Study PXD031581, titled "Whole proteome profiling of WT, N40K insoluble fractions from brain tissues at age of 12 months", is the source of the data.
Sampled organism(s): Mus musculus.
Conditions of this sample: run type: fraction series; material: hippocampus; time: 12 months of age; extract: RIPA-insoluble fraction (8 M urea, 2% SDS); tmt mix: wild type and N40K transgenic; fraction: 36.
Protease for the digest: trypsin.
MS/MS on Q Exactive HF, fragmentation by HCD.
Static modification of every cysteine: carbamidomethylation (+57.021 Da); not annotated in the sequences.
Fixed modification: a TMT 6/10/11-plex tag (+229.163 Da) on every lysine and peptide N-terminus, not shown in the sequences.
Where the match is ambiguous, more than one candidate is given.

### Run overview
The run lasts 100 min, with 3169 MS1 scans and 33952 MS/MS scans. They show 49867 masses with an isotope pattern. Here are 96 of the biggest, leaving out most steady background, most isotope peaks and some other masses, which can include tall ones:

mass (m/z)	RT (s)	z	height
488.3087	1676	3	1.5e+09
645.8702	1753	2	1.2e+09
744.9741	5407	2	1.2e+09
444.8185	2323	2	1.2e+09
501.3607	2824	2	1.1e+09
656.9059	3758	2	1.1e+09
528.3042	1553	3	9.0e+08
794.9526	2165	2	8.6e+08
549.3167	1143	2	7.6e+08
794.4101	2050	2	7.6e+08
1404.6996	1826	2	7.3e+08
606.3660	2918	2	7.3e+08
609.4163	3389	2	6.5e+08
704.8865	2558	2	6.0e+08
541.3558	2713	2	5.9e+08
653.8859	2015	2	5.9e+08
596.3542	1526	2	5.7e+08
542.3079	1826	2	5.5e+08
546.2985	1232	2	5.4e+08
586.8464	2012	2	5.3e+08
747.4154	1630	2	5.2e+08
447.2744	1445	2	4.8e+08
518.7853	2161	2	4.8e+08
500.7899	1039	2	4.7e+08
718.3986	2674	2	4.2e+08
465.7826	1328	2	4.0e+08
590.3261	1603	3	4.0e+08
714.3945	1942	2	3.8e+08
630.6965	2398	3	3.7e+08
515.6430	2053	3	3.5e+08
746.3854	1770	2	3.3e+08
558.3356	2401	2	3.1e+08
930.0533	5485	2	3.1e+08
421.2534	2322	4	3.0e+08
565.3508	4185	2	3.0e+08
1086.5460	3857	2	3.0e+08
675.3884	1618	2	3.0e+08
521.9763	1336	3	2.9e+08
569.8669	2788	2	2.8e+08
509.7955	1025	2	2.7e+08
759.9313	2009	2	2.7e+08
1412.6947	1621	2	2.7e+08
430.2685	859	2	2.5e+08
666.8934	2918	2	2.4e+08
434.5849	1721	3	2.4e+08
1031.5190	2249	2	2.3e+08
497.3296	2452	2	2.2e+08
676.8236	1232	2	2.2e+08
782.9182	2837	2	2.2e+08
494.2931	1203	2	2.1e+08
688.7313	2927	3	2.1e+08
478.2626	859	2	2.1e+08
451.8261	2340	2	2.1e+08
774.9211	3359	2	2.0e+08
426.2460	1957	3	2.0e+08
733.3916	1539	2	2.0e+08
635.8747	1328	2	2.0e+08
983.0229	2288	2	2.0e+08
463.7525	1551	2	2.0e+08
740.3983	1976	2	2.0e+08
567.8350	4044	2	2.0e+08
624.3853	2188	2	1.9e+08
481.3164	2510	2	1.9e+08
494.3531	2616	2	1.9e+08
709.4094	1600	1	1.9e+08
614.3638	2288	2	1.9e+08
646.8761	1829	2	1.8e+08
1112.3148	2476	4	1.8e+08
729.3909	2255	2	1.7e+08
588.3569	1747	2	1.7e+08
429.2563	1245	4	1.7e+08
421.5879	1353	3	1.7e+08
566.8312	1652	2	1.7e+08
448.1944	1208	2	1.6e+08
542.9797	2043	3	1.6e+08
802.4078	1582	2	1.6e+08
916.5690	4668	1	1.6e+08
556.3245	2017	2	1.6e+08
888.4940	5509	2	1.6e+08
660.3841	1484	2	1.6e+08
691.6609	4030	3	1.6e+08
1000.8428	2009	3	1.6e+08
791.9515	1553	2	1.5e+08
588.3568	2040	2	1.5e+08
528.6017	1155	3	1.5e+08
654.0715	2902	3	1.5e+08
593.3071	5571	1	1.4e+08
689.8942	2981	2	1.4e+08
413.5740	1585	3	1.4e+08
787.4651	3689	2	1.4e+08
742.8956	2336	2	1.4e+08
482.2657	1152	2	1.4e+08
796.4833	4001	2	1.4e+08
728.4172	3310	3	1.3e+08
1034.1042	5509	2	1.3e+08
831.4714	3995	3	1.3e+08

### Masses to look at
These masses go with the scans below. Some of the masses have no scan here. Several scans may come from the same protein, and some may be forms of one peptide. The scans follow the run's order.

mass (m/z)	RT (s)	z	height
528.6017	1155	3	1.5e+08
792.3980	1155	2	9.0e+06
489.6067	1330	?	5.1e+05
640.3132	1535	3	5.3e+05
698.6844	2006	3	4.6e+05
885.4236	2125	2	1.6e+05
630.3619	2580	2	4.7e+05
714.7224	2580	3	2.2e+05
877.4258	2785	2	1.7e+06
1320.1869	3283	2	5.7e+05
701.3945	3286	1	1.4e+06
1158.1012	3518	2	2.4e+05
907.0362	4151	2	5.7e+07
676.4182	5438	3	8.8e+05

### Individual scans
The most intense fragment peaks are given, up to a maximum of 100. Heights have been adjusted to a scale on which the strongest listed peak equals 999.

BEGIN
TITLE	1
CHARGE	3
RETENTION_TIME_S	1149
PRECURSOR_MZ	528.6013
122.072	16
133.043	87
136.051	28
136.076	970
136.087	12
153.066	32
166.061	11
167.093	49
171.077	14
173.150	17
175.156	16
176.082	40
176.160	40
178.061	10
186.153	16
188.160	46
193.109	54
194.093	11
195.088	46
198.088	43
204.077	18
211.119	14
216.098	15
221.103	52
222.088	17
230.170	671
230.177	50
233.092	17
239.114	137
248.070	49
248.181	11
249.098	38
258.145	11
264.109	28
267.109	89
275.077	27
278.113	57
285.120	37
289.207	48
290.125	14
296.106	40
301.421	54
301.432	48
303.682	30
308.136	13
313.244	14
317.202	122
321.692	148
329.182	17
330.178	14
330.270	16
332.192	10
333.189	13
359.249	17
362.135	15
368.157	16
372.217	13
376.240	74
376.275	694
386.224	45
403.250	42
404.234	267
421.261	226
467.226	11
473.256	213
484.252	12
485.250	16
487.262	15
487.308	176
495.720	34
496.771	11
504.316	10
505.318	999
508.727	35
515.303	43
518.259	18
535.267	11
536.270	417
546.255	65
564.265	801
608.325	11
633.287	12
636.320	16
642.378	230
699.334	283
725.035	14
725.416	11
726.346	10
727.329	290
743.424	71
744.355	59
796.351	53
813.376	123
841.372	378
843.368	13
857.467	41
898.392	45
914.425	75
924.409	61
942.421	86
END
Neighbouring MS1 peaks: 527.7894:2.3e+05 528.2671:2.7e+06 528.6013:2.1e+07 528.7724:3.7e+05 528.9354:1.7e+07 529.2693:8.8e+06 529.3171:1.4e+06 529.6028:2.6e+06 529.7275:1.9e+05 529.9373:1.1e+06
Fragment annotation:
mz,ion
133.043,Imm-C(cam)
136.076,Imm-Y
198.088,internal NT-H2O
211.119,internal TH-CO
216.098,internal NT
221.103,internal TH-H2O
230.170,cleaved tag
239.114,internal TH
248.070,internal SC
249.098,internal HE-H2O
267.109,internal HE
278.113,internal YN
289.207,a1
317.202,b1
321.692,y3++
359.249,y1-NH3
368.157,internal THE
372.217,y4++
376.240,a2
376.275,y1
386.224,b2-H2O
404.234,b2
487.308,y2-H2O
505.318,y2
536.270,a3
546.255,b3-H2O
564.265,b3
642.378,y3
699.334,a4
725.416,y4-H2O
727.329,b4
743.424,y4
813.376,a5
841.372,b5
857.467,y5
914.425,a6
924.409,b6-H2O
942.421,b6
Peptide: SSCYNTHEK, very strong, 99%
From: Glutamate receptor ionotropic, NMDA 2B (Grin2b, Q01097)

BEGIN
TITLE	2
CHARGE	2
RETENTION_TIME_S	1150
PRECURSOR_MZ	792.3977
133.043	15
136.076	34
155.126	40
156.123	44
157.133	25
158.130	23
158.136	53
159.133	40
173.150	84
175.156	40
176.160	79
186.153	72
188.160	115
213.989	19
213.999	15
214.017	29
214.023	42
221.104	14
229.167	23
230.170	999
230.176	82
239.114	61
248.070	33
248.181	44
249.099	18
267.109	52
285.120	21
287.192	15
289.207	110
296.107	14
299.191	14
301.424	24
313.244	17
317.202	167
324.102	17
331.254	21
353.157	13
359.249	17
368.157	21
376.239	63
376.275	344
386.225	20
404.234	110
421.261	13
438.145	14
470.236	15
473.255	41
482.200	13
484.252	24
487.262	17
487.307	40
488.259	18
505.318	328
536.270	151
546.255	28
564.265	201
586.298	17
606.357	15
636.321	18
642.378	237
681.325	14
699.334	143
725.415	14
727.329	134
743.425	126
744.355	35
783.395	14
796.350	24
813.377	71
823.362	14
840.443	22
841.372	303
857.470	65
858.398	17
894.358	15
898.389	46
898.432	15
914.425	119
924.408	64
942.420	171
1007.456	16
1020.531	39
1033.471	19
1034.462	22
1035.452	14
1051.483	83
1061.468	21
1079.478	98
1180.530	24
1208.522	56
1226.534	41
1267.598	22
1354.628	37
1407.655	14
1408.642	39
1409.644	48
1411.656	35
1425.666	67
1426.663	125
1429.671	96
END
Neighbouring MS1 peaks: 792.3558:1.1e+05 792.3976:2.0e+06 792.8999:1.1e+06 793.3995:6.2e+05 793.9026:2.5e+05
Same neutral mass as scan 1, in a different charge state and at about the same time. The peaks in common include that scan's b4, b5, b6, y1, y2, y3, y4 and y5.
Fragment annotation:
mz,ion
133.043,Imm-C(cam)
136.076,Imm-Y
221.104,internal TH-H2O
230.170,cleaved tag
239.114,internal TH
248.070,internal SC
249.099,internal HE-H2O
267.109,internal HE
289.207,a1
296.107,internal CY-CO
317.202,b1
324.102,internal CY
353.157,internal NTH
359.249,y1-NH3
368.157,internal THE
376.239,a2
376.275,y1
386.225,b2-H2O
404.234,b2
438.145,internal CYN
482.200,internal NTHE
487.307,y2-H2O
505.318,y2
536.270,a3
546.255,b3-H2O
564.265,b3
642.378,y3
699.334,a4
725.415,y4-H2O
727.329,b4
743.425,y4
783.395,p-H2O++
813.377,a5
823.362,b5-H2O
840.443,y5-NH3
841.372,b5
857.470,y5
914.425,a6
924.408,b6-H2O
942.420,b6
1020.531,y6
1051.483,a7
1061.468,b7-H2O
1079.478,b7
1180.530,a8
1208.522,b8
1267.598,y8
Peptide: SSCYNTHEK, very strong, 99%
From: Glutamate receptor ionotropic, NMDA 2B (Grin2b, Q01097)

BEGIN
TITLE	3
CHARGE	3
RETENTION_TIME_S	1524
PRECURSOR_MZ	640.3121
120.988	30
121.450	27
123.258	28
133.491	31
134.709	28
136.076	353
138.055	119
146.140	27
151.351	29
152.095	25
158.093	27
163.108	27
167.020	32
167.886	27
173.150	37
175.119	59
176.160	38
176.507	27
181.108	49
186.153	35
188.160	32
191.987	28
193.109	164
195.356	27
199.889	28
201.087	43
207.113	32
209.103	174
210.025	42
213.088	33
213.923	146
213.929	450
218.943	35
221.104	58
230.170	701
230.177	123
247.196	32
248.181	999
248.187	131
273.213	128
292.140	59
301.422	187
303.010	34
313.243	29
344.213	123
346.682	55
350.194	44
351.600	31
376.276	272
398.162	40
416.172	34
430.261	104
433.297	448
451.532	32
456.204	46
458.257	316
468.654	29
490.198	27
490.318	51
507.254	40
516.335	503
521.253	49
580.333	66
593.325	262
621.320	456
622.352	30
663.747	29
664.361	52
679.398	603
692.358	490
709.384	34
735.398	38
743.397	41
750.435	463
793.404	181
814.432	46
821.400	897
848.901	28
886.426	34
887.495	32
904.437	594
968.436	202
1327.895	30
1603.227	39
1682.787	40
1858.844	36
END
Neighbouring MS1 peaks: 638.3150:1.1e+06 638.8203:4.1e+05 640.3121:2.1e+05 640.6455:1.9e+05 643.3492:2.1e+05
Fragment annotation:
mz,ion
136.076,Imm-Y
230.170,cleaved tag
344.213,b1
376.276,y1
430.261,a2
433.297,y2
458.257,b2
516.335,y3-CH4SO
580.333,y3
593.325,a3
621.320,b3
664.361,a4
679.398,y4-CH4SO
692.358,b4
743.397,y4
750.435,y5-CH4SO
793.404,a5
814.432,y5
821.400,b5
887.495,y6-CH4SO
904.437,b6-CH4SO
968.436,b6
Peptide: NNYAEM(ox)HAYM(ox)GK, very strong, 99%
From: Glutamate receptor ionotropic, NMDA 2B (Grin2b, Q01097)

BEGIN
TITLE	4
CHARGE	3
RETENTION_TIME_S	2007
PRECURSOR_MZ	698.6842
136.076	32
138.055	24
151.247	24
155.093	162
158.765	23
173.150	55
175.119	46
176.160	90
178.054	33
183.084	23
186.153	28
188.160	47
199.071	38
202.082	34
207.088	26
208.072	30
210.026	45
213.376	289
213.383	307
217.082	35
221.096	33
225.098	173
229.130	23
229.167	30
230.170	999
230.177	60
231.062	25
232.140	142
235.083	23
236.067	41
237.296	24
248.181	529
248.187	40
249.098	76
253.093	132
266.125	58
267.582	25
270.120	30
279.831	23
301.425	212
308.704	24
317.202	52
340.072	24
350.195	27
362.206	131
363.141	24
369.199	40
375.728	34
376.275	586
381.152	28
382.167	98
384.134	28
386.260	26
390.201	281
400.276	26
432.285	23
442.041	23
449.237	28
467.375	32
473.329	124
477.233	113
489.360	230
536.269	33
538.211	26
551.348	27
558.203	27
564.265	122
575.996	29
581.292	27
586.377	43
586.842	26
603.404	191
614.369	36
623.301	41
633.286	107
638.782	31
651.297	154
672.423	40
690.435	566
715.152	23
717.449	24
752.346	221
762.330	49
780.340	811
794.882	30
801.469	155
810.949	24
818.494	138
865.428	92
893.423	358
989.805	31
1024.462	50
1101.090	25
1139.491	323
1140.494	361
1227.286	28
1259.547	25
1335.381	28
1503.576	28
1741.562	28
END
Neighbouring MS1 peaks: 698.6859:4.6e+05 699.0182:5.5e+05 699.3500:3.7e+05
Fragment annotation:
mz,ion
199.071,internal SE-H2O
202.082,internal SN
217.082,internal SE
225.098,internal DH-CO
230.170,cleaved tag
253.093,internal DH
266.125,internal HQ
362.206,a1
376.275,y1
381.152,internal DHQ
384.134,internal MDH
390.201,b1
449.237,a2
477.233,b2
489.360,y2
536.269,a3
564.265,b3
586.377,y3-NH3
603.404,y3
623.301,a4
633.286,b4-H2O
638.782,b9++
651.297,b4
672.423,y4-H2O
690.435,y4
752.346,a5
762.330,b5-H2O
780.340,b5
801.469,y5-NH3
818.494,y5
865.428,a6
893.423,b6
1024.462,b7
1139.491,b8
1140.494,b8 M+1
Peptide: CSSSELMDHQSNLK, very strong, 99%
From: RAS protein activator like 2 (Rasal2, E9PW37)

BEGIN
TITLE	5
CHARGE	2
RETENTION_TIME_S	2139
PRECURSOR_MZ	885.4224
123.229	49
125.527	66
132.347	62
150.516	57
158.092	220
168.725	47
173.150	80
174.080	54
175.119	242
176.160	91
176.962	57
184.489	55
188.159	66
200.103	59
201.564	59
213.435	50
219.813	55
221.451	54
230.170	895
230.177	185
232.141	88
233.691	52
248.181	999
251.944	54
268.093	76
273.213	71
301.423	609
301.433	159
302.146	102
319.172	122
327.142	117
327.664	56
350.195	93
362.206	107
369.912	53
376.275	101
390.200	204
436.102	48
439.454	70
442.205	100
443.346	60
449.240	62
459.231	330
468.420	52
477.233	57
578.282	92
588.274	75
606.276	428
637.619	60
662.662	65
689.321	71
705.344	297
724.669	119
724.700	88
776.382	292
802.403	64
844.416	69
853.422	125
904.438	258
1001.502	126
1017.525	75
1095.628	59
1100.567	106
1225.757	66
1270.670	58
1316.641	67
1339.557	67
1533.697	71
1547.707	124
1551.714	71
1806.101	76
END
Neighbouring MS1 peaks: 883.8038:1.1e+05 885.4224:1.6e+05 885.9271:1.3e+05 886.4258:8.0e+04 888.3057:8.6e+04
Fragment annotation:
mz,ion
158.092,y1-NH3
175.119,y1
230.170,cleaved tag
232.141,y2
302.146,y3-NH3
319.172,y3
362.206,a1
390.200,b1
449.240,a2
459.231,y5-CH4SO
477.233,b2
578.282,a3
588.274,y6-CH4SO
606.276,b3
689.321,y7-CH4SO
705.344,b4
776.382,b5
802.403,y8-CH4SO
853.422,p-CH4SO++
904.438,b6
1001.502,y10-CH4SO
1017.525,b7
1100.567,b8-H2O
1316.641,y13-CH4SO
Peptide: CSEVAQLTEGM(ox)SGR, very strong, 99%
From: ATPase family AAA domain-containing protein 3A (Atad3a, Q925I1)

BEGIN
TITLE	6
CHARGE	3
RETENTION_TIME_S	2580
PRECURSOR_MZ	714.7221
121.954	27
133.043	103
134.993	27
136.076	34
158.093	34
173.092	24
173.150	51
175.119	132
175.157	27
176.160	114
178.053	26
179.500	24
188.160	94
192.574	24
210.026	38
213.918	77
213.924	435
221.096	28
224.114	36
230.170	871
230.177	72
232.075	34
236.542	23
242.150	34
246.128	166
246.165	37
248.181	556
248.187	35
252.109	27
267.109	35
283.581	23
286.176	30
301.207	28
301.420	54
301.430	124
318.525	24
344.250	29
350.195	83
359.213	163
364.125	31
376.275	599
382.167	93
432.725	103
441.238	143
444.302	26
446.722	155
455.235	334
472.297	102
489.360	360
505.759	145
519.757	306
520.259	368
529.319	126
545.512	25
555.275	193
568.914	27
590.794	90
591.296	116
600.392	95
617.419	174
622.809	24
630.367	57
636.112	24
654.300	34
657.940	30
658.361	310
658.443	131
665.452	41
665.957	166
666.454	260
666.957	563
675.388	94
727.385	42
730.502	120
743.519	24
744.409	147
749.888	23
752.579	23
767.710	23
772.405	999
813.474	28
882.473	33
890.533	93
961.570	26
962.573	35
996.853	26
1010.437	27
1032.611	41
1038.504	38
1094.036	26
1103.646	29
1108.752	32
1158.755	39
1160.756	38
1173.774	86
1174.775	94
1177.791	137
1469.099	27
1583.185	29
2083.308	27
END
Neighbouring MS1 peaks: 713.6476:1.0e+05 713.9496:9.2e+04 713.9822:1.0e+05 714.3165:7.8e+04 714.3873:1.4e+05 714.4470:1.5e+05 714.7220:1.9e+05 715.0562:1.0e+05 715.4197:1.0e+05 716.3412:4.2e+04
Fragment annotation:
mz,ion
133.043,Imm-C(cam)
230.170,cleaved tag
359.213,b1
376.275,y1
444.302,a2
446.722,b6-NH3++
455.235,b6++
472.297,b2
489.360,y2
519.757,b7++
520.259,b7++ M+1
529.319,b3
555.275,b8++
590.794,b9++
591.296,b9++ M+1
600.392,y3-NH3
617.419,y3
630.367,a4
658.361,b4
730.502,y4
744.409,a5
772.405,b5
890.533,y5
961.570,y6
962.573,y6 M+1
1032.611,y7
1038.504,b7
1103.646,y8
Peptide: EIGENHEAAACIQLK at M+1, very strong, 99%
From: Spatacsin (Spg11, Q3UHA3)

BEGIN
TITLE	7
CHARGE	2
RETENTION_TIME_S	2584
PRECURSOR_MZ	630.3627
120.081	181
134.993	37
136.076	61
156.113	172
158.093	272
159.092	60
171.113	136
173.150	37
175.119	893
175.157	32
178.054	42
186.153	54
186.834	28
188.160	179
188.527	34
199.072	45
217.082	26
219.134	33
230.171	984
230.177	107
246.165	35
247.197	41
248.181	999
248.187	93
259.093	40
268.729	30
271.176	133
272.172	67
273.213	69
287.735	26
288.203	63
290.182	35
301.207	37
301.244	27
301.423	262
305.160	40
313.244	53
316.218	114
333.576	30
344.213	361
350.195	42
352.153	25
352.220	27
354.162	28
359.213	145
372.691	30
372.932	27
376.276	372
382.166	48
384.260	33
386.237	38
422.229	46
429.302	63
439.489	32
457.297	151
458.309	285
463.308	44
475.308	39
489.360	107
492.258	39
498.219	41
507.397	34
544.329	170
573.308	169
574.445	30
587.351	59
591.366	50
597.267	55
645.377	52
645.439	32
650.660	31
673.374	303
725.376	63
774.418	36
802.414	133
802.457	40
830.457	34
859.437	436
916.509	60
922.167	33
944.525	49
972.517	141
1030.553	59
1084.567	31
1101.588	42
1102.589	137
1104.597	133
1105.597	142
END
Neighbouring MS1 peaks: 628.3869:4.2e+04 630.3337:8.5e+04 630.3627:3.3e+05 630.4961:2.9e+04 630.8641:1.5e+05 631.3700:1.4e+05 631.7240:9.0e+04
Fragment annotation:
mz,ion
158.093,y1-NH3
175.119,y1
230.171,cleaved tag
271.176,y2-NH3
288.203,y2
316.218,a1
344.213,b1
384.260,y3-NH3
429.302,a2
457.297,b2
458.309,y4
544.329,b3
587.351,y5
645.377,a4
673.374,b4
774.418,a5
802.414,b5
859.437,b6
916.509,y8
944.525,a7
972.517,b7
Peptide: NLSEEGLLR, very strong, 99%
From: General transcription factor 3C polypeptide 1 (Gtf3c1, Q8K284)

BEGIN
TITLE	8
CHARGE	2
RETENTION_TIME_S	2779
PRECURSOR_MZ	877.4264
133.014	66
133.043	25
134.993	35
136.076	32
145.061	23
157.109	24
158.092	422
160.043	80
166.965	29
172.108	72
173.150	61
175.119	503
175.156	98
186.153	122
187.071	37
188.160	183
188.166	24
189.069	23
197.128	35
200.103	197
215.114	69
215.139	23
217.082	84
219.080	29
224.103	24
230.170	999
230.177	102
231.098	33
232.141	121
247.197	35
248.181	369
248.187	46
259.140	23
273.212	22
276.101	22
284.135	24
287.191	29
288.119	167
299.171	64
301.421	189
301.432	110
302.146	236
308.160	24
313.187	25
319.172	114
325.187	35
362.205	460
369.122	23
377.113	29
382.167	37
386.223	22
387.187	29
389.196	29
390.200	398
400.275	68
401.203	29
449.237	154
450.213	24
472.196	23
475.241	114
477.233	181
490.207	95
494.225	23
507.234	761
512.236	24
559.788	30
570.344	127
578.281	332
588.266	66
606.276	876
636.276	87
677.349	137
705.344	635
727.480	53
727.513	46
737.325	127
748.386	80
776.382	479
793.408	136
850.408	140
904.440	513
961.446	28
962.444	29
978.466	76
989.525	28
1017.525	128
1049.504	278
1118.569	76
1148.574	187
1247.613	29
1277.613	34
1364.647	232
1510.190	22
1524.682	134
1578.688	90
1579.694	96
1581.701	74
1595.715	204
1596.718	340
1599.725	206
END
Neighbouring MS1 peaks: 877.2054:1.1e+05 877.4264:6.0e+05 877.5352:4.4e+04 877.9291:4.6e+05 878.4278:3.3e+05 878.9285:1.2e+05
Compared with scan 5, this peptide measures about 15.99 Da lighter. Shared peaks include scan 5's b3, b4, b5, b6, b7, y1, y2 and y3.
Fragment annotation:
mz,ion
133.043,Imm-C(cam)
145.061,internal SG
157.109,y1-H2O
158.092,y1-NH3
172.108,internal AQ-CO
175.119,y1
187.071,internal EG
189.069,internal GM
197.128,internal LT-H2O
200.103,internal AQ
215.114,y2-NH3
215.139,internal LT
217.082,internal SE
219.080,internal MS
230.170,cleaved tag
231.098,internal TE
232.141,y2
276.101,internal GMS
288.119,internal TEG
299.171,internal VAQ
302.146,y3-NH3
313.187,internal AQL
319.172,y3
362.205,a1
387.187,internal SEVA
390.200,b1
401.203,internal LTEG
449.237,a2
450.213,y4
477.233,b2
490.207,y5-NH3
507.234,y5
578.281,a3
588.266,b3-H2O
606.276,b3
636.276,y6
677.349,a4
705.344,b4
737.325,y7
748.386,a5
776.382,b5
850.408,y8
904.440,b6
961.446,y9-NH3
962.444,y9-NH3 M+1
978.466,y9
989.525,a7
1017.525,b7
1049.504,y10
1118.569,b8
1148.574,y11
1247.613,b9
1277.613,y12
1364.647,y13
Peptide: CSEVAQLTEGMSGR, very strong, 99%
From: ATPase family AAA domain-containing protein 3A (Atad3a, Q925I1)

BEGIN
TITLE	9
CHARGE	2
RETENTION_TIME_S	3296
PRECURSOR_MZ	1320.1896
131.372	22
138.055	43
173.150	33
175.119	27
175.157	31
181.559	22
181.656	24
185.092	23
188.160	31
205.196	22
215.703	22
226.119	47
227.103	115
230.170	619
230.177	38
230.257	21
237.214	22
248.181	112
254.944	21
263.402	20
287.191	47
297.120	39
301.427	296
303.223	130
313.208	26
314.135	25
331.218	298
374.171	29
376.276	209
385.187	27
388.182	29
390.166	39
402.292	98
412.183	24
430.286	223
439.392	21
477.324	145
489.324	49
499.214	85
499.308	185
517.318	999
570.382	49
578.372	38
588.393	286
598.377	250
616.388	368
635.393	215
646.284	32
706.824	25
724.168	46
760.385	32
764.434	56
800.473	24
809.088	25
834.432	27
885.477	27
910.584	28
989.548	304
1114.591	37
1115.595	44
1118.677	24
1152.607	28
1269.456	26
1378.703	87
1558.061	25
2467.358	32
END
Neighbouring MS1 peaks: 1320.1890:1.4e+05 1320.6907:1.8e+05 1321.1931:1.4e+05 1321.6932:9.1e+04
Fragment annotation:
mz,ion
185.092,internal PS
226.119,internal PQ
227.103,internal PE
230.170,cleaved tag
303.223,a1
314.135,internal PSE
331.218,b1
374.171,internal FPE
376.276,y1
390.166,internal PEY
402.292,a2
412.183,internal PQEG
430.286,b2
477.324,y2
489.324,a3
499.214,internal PSEGQ
499.308,b3-H2O
517.318,b3
578.372,y3
588.393,a4
598.377,b4-H2O
616.388,b4
635.393,y4
646.284,internal PSEGQF
764.434,y5
800.473,b6
989.548,y7
1114.591,b9
1115.595,b9 M+1
1152.607,y8
1378.703,y10
Peptide: TVSVPSEGQFPEYPQEGTTK, very strong, 99%
From: RAS protein activator like 2 (Rasal2, E9PW37)

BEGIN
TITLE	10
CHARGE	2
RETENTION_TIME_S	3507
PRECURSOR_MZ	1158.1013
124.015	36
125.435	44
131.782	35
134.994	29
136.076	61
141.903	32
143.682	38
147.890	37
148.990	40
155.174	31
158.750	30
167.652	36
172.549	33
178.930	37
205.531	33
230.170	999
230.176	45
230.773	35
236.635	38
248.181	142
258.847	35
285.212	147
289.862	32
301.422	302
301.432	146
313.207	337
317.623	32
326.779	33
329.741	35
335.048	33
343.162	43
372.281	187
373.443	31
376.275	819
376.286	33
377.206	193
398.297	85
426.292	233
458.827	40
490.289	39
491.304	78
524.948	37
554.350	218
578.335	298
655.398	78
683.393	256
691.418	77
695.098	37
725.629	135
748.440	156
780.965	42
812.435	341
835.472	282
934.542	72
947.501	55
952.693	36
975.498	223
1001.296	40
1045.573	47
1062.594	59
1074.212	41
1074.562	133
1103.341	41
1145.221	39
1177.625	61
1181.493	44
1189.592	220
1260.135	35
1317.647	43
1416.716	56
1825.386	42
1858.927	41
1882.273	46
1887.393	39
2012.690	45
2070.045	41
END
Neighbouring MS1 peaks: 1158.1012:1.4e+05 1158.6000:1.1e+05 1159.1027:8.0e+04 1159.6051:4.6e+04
Fragment annotation:
mz,ion
136.076,Imm-Y
230.170,cleaved tag
343.162,internal VDQ
376.275,y1
377.206,b1
426.292,b2-CH4SO
490.289,b2
491.304,y2
554.350,b3-CH4SO
578.335,y3
683.393,b4-CH4SO
691.418,y4
748.440,y5
812.435,b5-CH4SO
835.472,y6
934.542,y7
975.498,b6-CH4SO
1045.573,y8-NH3
1062.594,y8
1074.562,b7-CH4SO
1177.625,y9
1189.592,b8-CH4SO
1317.647,b9-CH4SO
1416.716,b10-CH4SO
Peptide: M(ox)IQEEYVDQVSGLSDK, very strong, 98%
From: Glutamate receptor ionotropic, NMDA 2B (Grin2b, Q01097)

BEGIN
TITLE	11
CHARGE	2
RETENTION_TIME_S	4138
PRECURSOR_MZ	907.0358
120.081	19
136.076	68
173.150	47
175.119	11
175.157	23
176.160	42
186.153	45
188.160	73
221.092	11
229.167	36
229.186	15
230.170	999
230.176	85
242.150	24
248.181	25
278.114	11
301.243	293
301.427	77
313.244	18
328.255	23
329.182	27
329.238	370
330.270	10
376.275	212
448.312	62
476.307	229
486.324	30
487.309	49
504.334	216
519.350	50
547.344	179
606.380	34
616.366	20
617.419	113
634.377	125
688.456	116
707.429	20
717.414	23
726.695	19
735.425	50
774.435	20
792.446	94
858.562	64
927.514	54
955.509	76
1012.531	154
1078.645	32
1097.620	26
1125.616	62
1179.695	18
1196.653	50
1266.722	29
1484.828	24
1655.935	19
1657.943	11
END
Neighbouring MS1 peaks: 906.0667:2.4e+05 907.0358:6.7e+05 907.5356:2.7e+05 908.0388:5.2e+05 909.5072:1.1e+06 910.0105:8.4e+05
Fragment annotation:
mz,ion
120.081,Imm-F
136.076,Imm-Y
221.092,internal GY
230.170,cleaved tag
242.150,internal IQ
278.114,internal GYG
301.243,a1
329.238,b1
376.275,y1
448.312,a2
476.307,b2
486.324,y2-H2O
487.309,y2-NH3
504.334,y2
519.350,a3
547.344,b3
606.380,a4
616.366,b4-H2O
617.419,y3
634.377,b4
688.456,y4
707.429,a5
717.414,b5-H2O
735.425,b5
774.435,b6-H2O
792.446,b6
858.562,y6
927.514,a7
955.509,b7
1012.531,b8
1078.645,y8
1097.620,a9
1125.616,b9
1179.695,y9
1196.653,b10
1266.722,y10
1484.828,y12
Peptide: VFASTGYGIAIQK, very strong, 99%
From: Glutamate receptor ionotropic, NMDA 2B (Grin2b, Q01097)

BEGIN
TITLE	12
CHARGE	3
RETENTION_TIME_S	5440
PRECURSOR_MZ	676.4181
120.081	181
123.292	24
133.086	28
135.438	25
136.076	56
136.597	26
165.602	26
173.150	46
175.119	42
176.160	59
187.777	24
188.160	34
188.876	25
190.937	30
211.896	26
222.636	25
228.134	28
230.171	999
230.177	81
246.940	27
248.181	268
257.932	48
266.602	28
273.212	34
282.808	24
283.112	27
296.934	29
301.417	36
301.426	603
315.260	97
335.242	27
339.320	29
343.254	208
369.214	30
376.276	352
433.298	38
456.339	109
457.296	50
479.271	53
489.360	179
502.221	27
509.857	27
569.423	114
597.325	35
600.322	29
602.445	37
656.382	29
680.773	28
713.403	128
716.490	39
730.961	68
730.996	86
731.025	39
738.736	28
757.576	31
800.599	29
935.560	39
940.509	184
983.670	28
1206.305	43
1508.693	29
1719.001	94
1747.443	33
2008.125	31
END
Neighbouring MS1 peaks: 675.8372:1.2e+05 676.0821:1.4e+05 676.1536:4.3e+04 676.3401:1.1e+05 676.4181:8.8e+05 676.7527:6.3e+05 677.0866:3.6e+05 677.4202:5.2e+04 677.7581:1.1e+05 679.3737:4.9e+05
Fragment annotation:
mz,ion
230.171,cleaved tag
315.260,a1
343.254,b1
376.276,y1
457.296,b2
479.271,b7++
489.360,y2
602.445,y3
656.382,b10++
713.403,b11++
716.490,y4
940.509,b7-NH3
Peptide: LNATGRDLLQNLLK, strong, 90%
From: Cyclin-dependent kinase 5 (Cdk5, P49615)

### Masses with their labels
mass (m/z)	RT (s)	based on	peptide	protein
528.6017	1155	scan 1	SSCYNTHEK	Grin2b
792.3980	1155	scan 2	SSCYNTHEK	Grin2b
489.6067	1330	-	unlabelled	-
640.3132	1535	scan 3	NNYAEM(ox)HAYM(ox)GK	Grin2b
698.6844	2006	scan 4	CSSSELMDHQSNLK	Rasal2
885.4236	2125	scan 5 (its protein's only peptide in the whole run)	CSEVAQLTEGM(ox)SGR	Atad3a (rests on one peptide)
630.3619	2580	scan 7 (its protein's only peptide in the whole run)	NLSEEGLLR	Gtf3c1 (rests on one peptide)
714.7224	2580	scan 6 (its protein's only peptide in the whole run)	EIGENHEAAACIQLK at M+1	Spg11 (rests on one peptide)
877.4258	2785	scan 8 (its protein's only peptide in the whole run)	CSEVAQLTEGMSGR	Atad3a (rests on one peptide)
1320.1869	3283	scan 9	TVSVPSEGQFPEYPQEGTTK	Rasal2
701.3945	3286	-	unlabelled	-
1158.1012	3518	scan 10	M(ox)IQEEYVDQVSGLSDK	Grin2b
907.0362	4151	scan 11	VFASTGYGIAIQK	Grin2b
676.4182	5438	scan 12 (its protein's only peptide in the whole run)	LNATGRDLLQNLLK	Cdk5 (rests on one peptide)

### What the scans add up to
- Scans 1, 2, 3, 10 and 11: 4 peptides of Glutamate receptor ionotropic, NMDA 2B (Grin2b, Q01097). These scans cover residues 319-327, 654-669, 697-708 and 756-768 of its 1482 residues.
- Scans 4 and 9: 2 peptides of RAS protein activator like 2 (Rasal2, E9PW37). These scans cover residues 131-150 and 562-575 of its 1286 residues.